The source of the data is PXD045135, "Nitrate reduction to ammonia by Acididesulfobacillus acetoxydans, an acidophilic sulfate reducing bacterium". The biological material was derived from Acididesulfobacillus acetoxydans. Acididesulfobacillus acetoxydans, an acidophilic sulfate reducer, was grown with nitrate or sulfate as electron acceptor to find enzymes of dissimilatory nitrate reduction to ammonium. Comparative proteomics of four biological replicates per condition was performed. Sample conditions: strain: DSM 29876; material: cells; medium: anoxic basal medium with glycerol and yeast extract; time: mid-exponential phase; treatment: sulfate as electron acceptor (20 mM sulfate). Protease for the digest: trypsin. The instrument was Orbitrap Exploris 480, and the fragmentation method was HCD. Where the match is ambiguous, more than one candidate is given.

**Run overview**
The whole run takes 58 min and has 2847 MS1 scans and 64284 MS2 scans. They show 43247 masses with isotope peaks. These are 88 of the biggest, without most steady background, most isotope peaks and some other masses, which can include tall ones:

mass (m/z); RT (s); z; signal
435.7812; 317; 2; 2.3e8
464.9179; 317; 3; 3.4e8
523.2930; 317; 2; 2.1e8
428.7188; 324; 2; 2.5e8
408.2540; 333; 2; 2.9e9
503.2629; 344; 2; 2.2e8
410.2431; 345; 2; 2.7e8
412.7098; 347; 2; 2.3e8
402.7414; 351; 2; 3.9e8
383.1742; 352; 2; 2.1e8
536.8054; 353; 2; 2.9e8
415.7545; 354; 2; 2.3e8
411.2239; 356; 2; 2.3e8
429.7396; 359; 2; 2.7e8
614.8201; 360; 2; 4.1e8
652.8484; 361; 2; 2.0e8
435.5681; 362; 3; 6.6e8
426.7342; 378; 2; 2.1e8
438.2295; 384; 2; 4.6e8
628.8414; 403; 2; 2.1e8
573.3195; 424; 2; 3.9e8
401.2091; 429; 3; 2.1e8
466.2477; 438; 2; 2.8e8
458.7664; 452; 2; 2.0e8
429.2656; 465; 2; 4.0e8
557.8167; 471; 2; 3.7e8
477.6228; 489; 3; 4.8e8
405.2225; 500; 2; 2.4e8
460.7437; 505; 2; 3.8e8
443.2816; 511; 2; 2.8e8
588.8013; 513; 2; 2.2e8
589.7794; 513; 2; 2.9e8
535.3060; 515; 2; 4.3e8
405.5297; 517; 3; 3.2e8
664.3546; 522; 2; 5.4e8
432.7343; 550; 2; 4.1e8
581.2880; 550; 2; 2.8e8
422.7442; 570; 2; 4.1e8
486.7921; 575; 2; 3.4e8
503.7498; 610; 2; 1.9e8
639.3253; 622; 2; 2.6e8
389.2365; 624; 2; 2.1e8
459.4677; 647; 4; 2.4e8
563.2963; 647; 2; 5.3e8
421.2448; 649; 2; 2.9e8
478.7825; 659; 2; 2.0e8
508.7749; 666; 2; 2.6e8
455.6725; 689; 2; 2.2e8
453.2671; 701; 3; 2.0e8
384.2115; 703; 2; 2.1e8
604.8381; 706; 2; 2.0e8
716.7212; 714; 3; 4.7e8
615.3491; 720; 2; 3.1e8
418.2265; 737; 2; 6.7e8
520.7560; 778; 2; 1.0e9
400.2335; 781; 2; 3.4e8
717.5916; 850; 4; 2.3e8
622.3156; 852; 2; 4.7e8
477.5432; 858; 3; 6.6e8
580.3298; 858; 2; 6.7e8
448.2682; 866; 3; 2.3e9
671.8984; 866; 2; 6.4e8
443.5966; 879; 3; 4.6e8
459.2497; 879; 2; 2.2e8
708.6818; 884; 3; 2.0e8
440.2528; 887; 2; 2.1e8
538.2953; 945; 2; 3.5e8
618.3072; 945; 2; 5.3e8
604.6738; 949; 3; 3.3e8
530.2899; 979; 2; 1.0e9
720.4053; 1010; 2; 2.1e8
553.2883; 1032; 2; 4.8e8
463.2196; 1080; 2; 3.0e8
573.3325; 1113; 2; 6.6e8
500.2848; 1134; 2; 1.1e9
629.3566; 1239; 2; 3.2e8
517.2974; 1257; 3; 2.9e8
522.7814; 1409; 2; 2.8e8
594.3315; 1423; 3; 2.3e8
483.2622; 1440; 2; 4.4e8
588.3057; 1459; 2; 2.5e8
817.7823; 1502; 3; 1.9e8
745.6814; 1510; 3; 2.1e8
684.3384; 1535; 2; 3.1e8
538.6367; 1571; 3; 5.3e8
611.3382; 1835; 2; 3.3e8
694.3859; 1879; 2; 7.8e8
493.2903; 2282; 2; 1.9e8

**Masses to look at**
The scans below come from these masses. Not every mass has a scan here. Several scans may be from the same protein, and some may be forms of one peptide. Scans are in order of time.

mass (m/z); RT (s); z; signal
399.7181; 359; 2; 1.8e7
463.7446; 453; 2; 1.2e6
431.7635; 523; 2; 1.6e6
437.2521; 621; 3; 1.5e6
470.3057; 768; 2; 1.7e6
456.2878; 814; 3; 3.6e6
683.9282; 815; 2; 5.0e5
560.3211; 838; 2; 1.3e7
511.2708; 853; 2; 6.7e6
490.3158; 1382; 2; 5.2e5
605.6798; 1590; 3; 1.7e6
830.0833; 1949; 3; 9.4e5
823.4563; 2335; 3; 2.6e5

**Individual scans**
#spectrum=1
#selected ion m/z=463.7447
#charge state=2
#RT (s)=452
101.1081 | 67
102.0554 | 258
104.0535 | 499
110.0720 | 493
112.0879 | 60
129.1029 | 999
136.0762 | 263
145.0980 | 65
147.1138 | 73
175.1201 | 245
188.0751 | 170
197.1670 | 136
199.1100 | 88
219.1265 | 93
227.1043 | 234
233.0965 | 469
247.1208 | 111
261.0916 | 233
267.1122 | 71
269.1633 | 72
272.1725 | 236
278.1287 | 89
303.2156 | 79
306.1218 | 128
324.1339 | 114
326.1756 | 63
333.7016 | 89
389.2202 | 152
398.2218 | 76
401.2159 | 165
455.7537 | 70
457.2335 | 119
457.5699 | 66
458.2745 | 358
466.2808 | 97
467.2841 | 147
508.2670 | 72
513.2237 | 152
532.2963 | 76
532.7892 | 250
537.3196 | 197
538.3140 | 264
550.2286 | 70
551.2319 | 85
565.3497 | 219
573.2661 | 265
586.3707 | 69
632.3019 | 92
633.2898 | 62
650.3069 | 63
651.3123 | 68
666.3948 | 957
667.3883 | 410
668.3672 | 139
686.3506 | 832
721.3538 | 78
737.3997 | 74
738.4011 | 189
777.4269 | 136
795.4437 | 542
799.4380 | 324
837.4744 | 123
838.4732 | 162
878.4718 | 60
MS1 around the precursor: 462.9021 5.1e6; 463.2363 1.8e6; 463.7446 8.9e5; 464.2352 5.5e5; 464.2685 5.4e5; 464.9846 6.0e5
Peak identities:
- y1 +K, 147.1138
- y4 +YRV, 565.3497
- y5 +T, 666.3948
- y5^2, 333.7016
- y6 +E, 795.4437
- y6^2, 398.2218
- b2 +ME, 261.0916
- y1-18, 129.1029
- y6-18, 777.4269
- y6-18^2, 389.2202
- a2, 233.0965
- immonium K, 101.1081
- immonium E, 102.0554
- immonium M, 104.0535
- immonium R-17, 112.0879
- immonium Y, 136.0762
Leading candidate: METYRVK
Match confidence: 0.90
Protein: Looped-hinge helix DNA binding domain, AbrB (DEACI_1299, A0A8S0XB15)
Probable second peptide in the scan: EGHPEVAEAYKR, 3+, precursor 462.57. Ions: y1 175.1201, y2 303.2156, b3 324.1339, y3 466.2808, y4 537.3196, b5 550.2286, y6 737.3997

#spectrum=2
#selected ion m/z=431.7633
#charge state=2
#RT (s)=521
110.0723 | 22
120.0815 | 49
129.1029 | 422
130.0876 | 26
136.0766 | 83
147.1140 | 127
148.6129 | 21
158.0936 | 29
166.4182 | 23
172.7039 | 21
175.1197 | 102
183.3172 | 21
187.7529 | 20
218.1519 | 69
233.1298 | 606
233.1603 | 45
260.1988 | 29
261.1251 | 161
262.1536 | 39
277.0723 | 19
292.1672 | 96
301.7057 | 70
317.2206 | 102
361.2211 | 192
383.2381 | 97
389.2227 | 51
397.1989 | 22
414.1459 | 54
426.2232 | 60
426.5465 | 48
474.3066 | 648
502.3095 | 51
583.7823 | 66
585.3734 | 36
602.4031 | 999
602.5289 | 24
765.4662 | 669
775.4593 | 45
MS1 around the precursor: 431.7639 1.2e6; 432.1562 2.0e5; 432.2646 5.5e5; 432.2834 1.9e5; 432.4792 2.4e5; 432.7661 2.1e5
Peak identities:
- y1 +R, 175.1197
- y2 +S, 262.1536
- y3 +V, 361.2211
- y4 +L, 474.3066
- y5 +K, 602.4031
- y5^2, 301.7057
- y6 +Y, 765.4662
- y6^2, 383.2381
- b2 +PY, 261.1251
- b3 +K, 389.2227
- b4 +L, 502.3095
- y1-17, 158.0936
- y5-17, 585.3734
- a2, 233.1298
- int(YK), 292.1672
- immonium Y, 136.0766
Leading candidate: PYKLVSR
Match confidence: 0.99
Protein: 3-deoxy-8-phosphooctulonate synthase/3-deoxy-7-phosphoheptulonate synthase (DEACI_2591, A0A8S0WZM3)

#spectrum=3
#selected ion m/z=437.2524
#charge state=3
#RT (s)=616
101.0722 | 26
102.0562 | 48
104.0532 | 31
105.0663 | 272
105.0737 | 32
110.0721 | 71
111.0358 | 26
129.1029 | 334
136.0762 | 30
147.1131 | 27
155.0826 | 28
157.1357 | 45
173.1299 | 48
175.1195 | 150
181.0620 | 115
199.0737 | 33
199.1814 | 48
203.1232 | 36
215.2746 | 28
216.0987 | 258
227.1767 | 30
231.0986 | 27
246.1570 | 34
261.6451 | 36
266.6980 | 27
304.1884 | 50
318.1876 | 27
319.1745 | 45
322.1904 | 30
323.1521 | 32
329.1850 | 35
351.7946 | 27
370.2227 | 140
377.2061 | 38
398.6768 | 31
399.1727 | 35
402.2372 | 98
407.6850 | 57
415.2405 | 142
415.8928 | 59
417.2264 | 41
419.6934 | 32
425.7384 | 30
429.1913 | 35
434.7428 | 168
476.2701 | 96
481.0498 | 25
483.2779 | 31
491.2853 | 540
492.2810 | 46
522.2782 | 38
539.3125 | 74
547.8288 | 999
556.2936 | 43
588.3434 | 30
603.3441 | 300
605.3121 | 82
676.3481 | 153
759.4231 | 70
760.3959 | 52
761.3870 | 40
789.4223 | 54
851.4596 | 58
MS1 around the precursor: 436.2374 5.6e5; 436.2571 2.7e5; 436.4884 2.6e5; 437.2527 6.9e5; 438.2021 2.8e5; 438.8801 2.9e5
Peak identities:
- y1 +R, 175.1195
- y6^2, 370.2227
- y7^2 +E, 434.7428
- y8^2 +L, 491.2853
- y9^2 +L, 547.8288
- b2 +SQ, 216.0987
- b3 +L, 329.1850
- y7-17, 851.4596
- y7-18^2, 425.7384
- y9-17^2, 539.3125
- y10-17^2, 603.3441
- b2-17, 199.0737
- int(LL-28), 199.1814
- int(LL), 227.1767
- int(ET), 231.0986
- immonium Q, 101.0722
- immonium E, 102.0562
- immonium H, 110.0721
Leading candidate: SQLLETAHRVR
Match confidence: 0.99
Protein: 3-deoxy-8-phosphooctulonate synthase/3-deoxy-7-phosphoheptulonate synthase (DEACI_2591, A0A8S0WZM3)

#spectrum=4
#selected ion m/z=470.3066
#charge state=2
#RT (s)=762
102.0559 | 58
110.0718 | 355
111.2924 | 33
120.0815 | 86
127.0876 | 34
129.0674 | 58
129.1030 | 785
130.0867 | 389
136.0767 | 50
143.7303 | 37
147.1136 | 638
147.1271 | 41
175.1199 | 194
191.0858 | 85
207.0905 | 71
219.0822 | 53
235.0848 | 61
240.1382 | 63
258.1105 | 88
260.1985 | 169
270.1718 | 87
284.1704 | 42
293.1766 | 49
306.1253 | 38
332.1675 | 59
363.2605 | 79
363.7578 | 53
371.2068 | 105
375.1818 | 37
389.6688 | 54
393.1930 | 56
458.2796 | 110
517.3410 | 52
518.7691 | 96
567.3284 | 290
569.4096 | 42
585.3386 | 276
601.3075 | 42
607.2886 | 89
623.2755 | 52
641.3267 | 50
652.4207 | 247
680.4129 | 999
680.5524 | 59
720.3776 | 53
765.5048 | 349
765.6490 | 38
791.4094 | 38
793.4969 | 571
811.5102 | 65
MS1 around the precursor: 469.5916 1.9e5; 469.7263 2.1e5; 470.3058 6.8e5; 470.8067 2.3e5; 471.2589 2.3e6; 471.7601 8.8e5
Peak identities:
- y1 +K, 147.1136
- y2 +L, 260.1985
- y5 +PVL, 569.4096
- y6^2 +R, 363.2605
- b3 +VDR, 371.2068
- b5 +PV, 567.3284
- b5^2, 284.1704
- b6 +L, 680.4129
- b7 +L, 793.4969
- y1-18, 129.1030
- y1-17, 130.0867
- a6, 652.4207
- a7, 765.5048
Leading candidate: VDRPVLLK
Match confidence: 0.95
Protein: 3-deoxy-8-phosphooctulonate synthase/3-deoxy-7-phosphoheptulonate synthase (DEACI_2591, A0A8S0WZM3)

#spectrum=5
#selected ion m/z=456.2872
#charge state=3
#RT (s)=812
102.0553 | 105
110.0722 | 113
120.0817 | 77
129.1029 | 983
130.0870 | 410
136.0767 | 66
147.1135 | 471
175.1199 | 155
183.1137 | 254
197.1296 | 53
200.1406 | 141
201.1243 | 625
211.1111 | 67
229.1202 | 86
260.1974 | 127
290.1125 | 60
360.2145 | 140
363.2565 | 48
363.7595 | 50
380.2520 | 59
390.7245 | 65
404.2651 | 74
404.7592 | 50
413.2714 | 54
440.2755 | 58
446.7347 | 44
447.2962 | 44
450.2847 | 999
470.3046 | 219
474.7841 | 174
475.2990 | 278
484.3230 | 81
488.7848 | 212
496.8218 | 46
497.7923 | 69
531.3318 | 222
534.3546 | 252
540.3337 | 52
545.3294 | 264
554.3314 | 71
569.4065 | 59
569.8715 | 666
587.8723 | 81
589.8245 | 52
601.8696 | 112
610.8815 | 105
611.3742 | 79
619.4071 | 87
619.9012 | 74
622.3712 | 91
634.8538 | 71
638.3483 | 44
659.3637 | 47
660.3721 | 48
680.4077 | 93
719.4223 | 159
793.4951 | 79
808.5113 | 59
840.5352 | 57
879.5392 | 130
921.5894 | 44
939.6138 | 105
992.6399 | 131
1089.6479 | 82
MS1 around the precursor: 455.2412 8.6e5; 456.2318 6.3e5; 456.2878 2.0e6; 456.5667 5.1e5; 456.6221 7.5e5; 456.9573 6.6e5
Compared with scan 4, this peptide measures about 427.24 Da heavier. Shared peaks include that scan's y1, y2, y5 and y6^2. Moved by the same mass, divided by the ion's charge: that scan's b5^2 to 497.7923 (b9^2 here).
Peak identities:
- y1 +K, 147.1135
- y2 +L, 260.1974
- y5 +PVL, 569.4065
- y6^2 +R, 363.2565
- y7 +D, 840.5352
- y8 +V, 939.6138
- y8^2, 470.3046
- y9^2 +K, 534.3546
- y10^2 +A, 569.8715
- y10^3, 380.2520
- y11^2 +V, 619.4071
- y11^3, 413.2714
- b2 +EV, 229.1202
- b9^2, 497.7923
- b10^2 +L, 554.3314
- b11^2 +L, 610.8815
- y1-18, 129.1029
- y1-17, 130.0870
- y8-18, 921.5894
- b2-18, 211.1111
- b7-18^2, 390.7245
- b9-18^2, 488.7848
- b10-18, 1089.6479
- b10-18^2, 545.3294
- b11-18^2, 601.8696
- a1, 102.0553
- a2, 201.1243
- parent-18^3, 450.2847
- int(PV), 197.1296
- int(AK), 200.1406
Leading candidate: EVAKVDRPVLLK
Match confidence: 0.99
Protein: 3-deoxy-8-phosphooctulonate synthase/3-deoxy-7-phosphoheptulonate synthase (DEACI_2591, A0A8S0WZM3)

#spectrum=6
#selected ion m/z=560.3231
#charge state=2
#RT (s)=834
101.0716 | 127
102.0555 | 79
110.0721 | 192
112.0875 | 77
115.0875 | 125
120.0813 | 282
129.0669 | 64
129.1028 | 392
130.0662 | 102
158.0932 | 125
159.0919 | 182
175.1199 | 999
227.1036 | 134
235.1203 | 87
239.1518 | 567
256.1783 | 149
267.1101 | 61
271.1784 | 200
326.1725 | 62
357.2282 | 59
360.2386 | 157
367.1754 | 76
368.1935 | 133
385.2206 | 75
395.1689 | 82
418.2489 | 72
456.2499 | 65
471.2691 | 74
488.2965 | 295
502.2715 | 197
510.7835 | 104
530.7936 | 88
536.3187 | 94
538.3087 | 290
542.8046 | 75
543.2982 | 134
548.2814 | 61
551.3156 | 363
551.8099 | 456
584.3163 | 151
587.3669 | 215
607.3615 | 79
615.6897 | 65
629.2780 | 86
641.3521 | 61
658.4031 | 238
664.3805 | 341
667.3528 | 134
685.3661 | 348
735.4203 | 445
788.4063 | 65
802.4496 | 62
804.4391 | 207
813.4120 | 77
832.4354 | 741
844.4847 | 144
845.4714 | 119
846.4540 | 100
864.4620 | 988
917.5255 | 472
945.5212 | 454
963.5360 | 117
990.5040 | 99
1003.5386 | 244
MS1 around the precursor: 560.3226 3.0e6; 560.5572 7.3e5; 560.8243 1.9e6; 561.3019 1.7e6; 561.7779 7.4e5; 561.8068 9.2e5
Peak identities:
- y1 +R, 175.1199
- y4 +TFL, 536.3187
- y5 +A, 607.3615
- y6 +G, 664.3805
- y7 +A, 735.4203
- y8 +E, 864.4620
- y9^2 +R, 510.7835
- b2 +VR, 256.1783
- b3 +E, 385.2206
- b6 +AGA, 584.3163
- b7 +T, 685.3661
- b8 +F, 832.4354
- b9 +L, 945.5212
- y1-17, 158.0932
- y2-17, 271.1784
- y3-17, 418.2489
- y8-18, 846.4540
- y9-17, 1003.5386
- y9-17^2, 502.2715
- b2-17, 239.1518
- b3-17, 368.1935
- b7-18, 667.3528
- a3, 357.2282
- a8, 804.4391
- a9, 917.5255
- parent-18^2, 551.3156
- parent-17^2, 551.8099
- immonium E, 102.0555
- immonium R-17, 112.0875
- immonium F, 120.0813
Leading candidate: VREAGATFLR
Match confidence: 0.99
Protein: 3-deoxy-8-phosphooctulonate synthase/3-deoxy-7-phosphoheptulonate synthase (DEACI_2591, A0A8S0WZM3)
Probable second peptide in the scan: GAEHPHLAQKPEVWAVQGKR, 4+, precursor 560.31. Ions: b2 129.0669, y3 360.2386, b4 395.1689, y4 488.2965, y5 587.3669, b6 629.2780, y6 658.4031, y7 844.4847

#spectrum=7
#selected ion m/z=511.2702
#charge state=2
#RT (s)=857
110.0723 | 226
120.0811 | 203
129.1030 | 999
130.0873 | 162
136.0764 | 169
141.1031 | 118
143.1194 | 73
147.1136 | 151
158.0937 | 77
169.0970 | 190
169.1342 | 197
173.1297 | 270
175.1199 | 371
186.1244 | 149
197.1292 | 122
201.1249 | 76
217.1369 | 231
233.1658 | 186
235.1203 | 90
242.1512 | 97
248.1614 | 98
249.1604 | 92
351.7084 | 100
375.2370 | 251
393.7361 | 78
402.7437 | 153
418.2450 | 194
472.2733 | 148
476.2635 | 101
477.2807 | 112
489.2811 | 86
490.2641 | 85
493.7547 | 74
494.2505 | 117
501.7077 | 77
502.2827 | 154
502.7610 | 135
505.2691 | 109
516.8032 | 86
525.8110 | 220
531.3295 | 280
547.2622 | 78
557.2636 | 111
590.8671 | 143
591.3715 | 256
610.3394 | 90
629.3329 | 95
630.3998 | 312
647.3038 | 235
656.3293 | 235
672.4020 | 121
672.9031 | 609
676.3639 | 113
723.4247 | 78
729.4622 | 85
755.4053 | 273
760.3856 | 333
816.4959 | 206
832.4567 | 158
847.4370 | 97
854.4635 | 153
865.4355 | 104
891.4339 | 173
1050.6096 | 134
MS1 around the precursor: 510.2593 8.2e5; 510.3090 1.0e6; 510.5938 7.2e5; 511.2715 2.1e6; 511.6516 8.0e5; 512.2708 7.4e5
Peak identities:
- y1 +R, 175.1199
- y3 +LS, 375.2370
- y4 +D, 490.2641
- b5, 647.3038
- b6 +L, 760.3856
- y1-17, 158.0937
- a2, 217.1369
- parent-17^2, 502.7610
Leading candidate: LMMRDLSR
Match confidence: 0.95
Protein: 3-deoxy-8-phosphooctulonate synthase/3-deoxy-7-phosphoheptulonate synthase (DEACI_2591, A0A8S0WZM3)
Probable second peptide in the scan: AGIIKPHSVVITAAR, 3+, precursor 511.65. Ions: b3 242.1512, y4 418.2450, y5 531.3295, y6 630.3998, y7 729.4622, y8 816.4959, y10 1050.6096

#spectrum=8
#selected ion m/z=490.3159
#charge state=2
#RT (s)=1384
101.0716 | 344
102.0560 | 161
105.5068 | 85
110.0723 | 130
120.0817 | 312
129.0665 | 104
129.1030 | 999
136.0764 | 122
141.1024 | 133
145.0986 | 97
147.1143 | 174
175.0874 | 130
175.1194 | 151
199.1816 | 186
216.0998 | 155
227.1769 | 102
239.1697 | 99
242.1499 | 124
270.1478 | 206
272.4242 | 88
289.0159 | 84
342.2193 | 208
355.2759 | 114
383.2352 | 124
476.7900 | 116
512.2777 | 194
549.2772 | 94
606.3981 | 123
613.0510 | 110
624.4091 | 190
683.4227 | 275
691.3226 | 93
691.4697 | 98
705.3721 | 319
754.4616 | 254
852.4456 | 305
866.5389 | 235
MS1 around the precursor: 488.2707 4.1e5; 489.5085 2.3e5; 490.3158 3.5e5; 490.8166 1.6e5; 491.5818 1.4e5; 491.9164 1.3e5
Peak identities: none made
Leading candidate: no confident match

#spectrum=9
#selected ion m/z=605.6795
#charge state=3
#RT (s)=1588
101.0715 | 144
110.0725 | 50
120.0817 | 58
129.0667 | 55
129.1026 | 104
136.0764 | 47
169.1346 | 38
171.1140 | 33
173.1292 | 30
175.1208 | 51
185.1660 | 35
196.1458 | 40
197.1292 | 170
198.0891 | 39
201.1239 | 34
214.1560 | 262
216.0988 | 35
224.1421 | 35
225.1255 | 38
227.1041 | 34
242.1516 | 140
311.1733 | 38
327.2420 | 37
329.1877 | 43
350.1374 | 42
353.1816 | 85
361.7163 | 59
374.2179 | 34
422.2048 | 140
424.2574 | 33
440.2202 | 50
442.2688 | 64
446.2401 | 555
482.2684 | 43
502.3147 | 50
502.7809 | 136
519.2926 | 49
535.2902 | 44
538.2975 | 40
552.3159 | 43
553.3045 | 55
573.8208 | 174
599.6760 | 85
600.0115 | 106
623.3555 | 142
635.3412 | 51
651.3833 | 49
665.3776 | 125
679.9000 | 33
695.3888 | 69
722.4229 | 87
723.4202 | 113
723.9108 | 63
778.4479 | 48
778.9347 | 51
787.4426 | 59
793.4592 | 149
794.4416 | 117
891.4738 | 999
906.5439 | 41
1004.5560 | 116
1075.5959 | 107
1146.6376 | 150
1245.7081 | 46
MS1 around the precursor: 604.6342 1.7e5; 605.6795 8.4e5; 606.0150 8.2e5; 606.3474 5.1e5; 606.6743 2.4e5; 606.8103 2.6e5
Peak identities:
- y1 +R, 175.1208
- y3 +QA, 374.2179
- y4 +K, 502.3147
- y5 +Y, 665.3776
- y7 +PE, 891.4738
- y7^2, 446.2401
- y8 +L, 1004.5560
- y8^2, 502.7809
- y9 +A, 1075.5959
- y9^2, 538.2975
- y10 +A, 1146.6376
- y10^2, 573.8208
- y11 +V, 1245.7081
- y11^2, 623.3555
- y12^2 +L, 679.9000
- y13^2 +S, 723.4202
- y14^2 +Q, 787.4426
- b2 +QI, 242.1516
- y14-18^2, 778.4479
- y14-17^2, 778.9347
- b2-18, 224.1421
- b2-17, 225.1255
- b3-17, 353.1816
- b4-17, 440.2202
- b5-18, 552.3159
- b5-17, 553.3045
- b6-18, 651.3833
- b7-18, 722.4229
- b8-18, 793.4592
- b8-17, 794.4416
- b9-18, 906.5439
- a1, 101.0715
- a2, 214.1560
- parent-18^3, 599.6760
- parent-17^3, 600.0115
- int(VA), 171.1140
- int(SL-28), 173.1292
- int(QS-18), 198.0891
- int(SL), 201.1239
- int(QS), 216.0988
- int(PE), 227.1041
- int(IQSL), 442.2688
- immonium Y, 136.0764
Leading candidate: QIQSLVAALPEYKQAR
Match confidence: 0.99
Protein: 5-formyltetrahydrofolate cyclo-ligase (DEACI_0617, A0A8S0X4D3)

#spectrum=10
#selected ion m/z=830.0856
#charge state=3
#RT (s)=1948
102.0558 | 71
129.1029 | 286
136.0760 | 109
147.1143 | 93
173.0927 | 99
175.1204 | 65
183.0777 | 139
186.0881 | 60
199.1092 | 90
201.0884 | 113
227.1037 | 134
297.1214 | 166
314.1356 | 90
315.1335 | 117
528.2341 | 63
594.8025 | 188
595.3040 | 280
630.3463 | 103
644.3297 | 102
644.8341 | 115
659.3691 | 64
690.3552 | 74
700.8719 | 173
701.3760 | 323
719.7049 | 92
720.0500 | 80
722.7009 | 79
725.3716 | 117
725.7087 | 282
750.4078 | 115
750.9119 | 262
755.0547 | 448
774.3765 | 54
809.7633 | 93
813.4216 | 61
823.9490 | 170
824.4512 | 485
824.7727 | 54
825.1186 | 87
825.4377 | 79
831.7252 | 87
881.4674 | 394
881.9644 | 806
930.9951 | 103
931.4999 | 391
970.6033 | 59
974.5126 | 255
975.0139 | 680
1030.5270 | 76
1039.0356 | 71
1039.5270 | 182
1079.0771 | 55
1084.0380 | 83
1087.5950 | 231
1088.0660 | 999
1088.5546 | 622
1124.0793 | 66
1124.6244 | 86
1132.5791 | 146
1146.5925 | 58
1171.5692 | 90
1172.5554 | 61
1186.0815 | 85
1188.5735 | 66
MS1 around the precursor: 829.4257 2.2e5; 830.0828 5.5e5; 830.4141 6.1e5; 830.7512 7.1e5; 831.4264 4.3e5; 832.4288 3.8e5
Peak identities:
- y1 +R, 175.1204
- y5, 630.3463
- y11^2, 594.8025
- y12^2 +V, 644.3297
- y13^2 +L, 700.8719
- y14^2 +V, 750.4078
- y15^2 +F, 823.9490
- y16^2 +D, 881.4674
- y17^2 +V, 930.9951
- y18^2 +S, 974.5126
- y19^2 +E, 1039.0356
- y20^3 +P, 725.3716
- b2 +EA, 201.0884
- b3 +N, 315.1335
- y11-17, 1171.5692
- y19-17^2, 1030.5270
- b2-18, 183.0777
- b3-18, 297.1214
- a1, 102.0558
- a2, 173.0927
- int(PES), 314.1356
- int(PESVD), 528.2341
- y12^2+i, 644.8341
- y20^3+i, 725.7087
- y16^2+i, 881.9644
Leading candidate: EANPESVDFVLVPGAAFDRQGNR
Match confidence: 0.99
Protein: 5-formyltetrahydrofolate cyclo-ligase (DEACI_0617, A0A8S0X4D3)

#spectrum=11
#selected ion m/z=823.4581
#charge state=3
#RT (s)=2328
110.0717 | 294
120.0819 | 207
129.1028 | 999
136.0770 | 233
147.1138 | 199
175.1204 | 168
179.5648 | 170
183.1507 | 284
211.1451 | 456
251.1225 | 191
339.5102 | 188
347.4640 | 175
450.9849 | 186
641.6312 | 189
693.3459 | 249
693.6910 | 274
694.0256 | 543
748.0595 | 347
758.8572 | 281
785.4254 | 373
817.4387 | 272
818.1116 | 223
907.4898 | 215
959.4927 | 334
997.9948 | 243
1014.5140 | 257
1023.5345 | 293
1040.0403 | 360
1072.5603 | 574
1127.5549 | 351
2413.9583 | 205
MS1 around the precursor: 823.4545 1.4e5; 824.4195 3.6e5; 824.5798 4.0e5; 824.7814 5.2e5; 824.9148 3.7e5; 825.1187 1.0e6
Peak identities: none made
Leading candidate: not identified

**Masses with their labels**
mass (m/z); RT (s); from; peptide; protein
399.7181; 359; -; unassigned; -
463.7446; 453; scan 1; METYRVK; Looped-hinge helix DNA binding domain, AbrB (A0A8S0XB15)
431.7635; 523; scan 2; PYKLVSR; 3-deoxy-8-phosphooctulonate synthase/3-deoxy-7-phosphoheptulonate synthase (A0A8S0WZM3)
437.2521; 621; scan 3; SQLLETAHRVR; 3-deoxy-8-phosphooctulonate synthase/3-deoxy-7-phosphoheptulonate synthase (A0A8S0WZM3)
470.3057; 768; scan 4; VDRPVLLK; 3-deoxy-8-phosphooctulonate synthase/3-deoxy-7-phosphoheptulonate synthase (A0A8S0WZM3)
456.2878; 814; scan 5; EVAKVDRPVLLK; 3-deoxy-8-phosphooctulonate synthase/3-deoxy-7-phosphoheptulonate synthase (A0A8S0WZM3)
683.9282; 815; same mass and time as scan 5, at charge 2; EVAKVDRPVLLK; 3-deoxy-8-phosphooctulonate synthase/3-deoxy-7-phosphoheptulonate synthase (A0A8S0WZM3)
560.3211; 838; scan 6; VREAGATFLR; 3-deoxy-8-phosphooctulonate synthase/3-deoxy-7-phosphoheptulonate synthase (A0A8S0WZM3)
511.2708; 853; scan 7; LMMRDLSR; 3-deoxy-8-phosphooctulonate synthase/3-deoxy-7-phosphoheptulonate synthase (A0A8S0WZM3)
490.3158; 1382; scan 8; unassigned; -
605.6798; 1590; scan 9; QIQSLVAALPEYKQAR; 5-formyltetrahydrofolate cyclo-ligase (A0A8S0X4D3)
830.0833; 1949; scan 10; EANPESVDFVLVPGAAFDRQGNR; 5-formyltetrahydrofolate cyclo-ligase (A0A8S0X4D3)
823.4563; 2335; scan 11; unassigned; -

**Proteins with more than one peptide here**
- Scans 2, 3, 4, 5, 6 and 7: 6 peptides of 3-deoxy-8-phosphooctulonate synthase/3-deoxy-7-phosphoheptulonate synthase (DEACI_2591, A0A8S0WZM3). These scans cover residues 68-74, 108-126, 196-207 and 321-328 of its 342 residues.
- Scans 9 and 10: 2 peptides of 5-formyltetrahydrofolate cyclo-ligase (DEACI_0617, A0A8S0X4D3). These scans cover residues 29-44 and 112-134 of its 193 residues.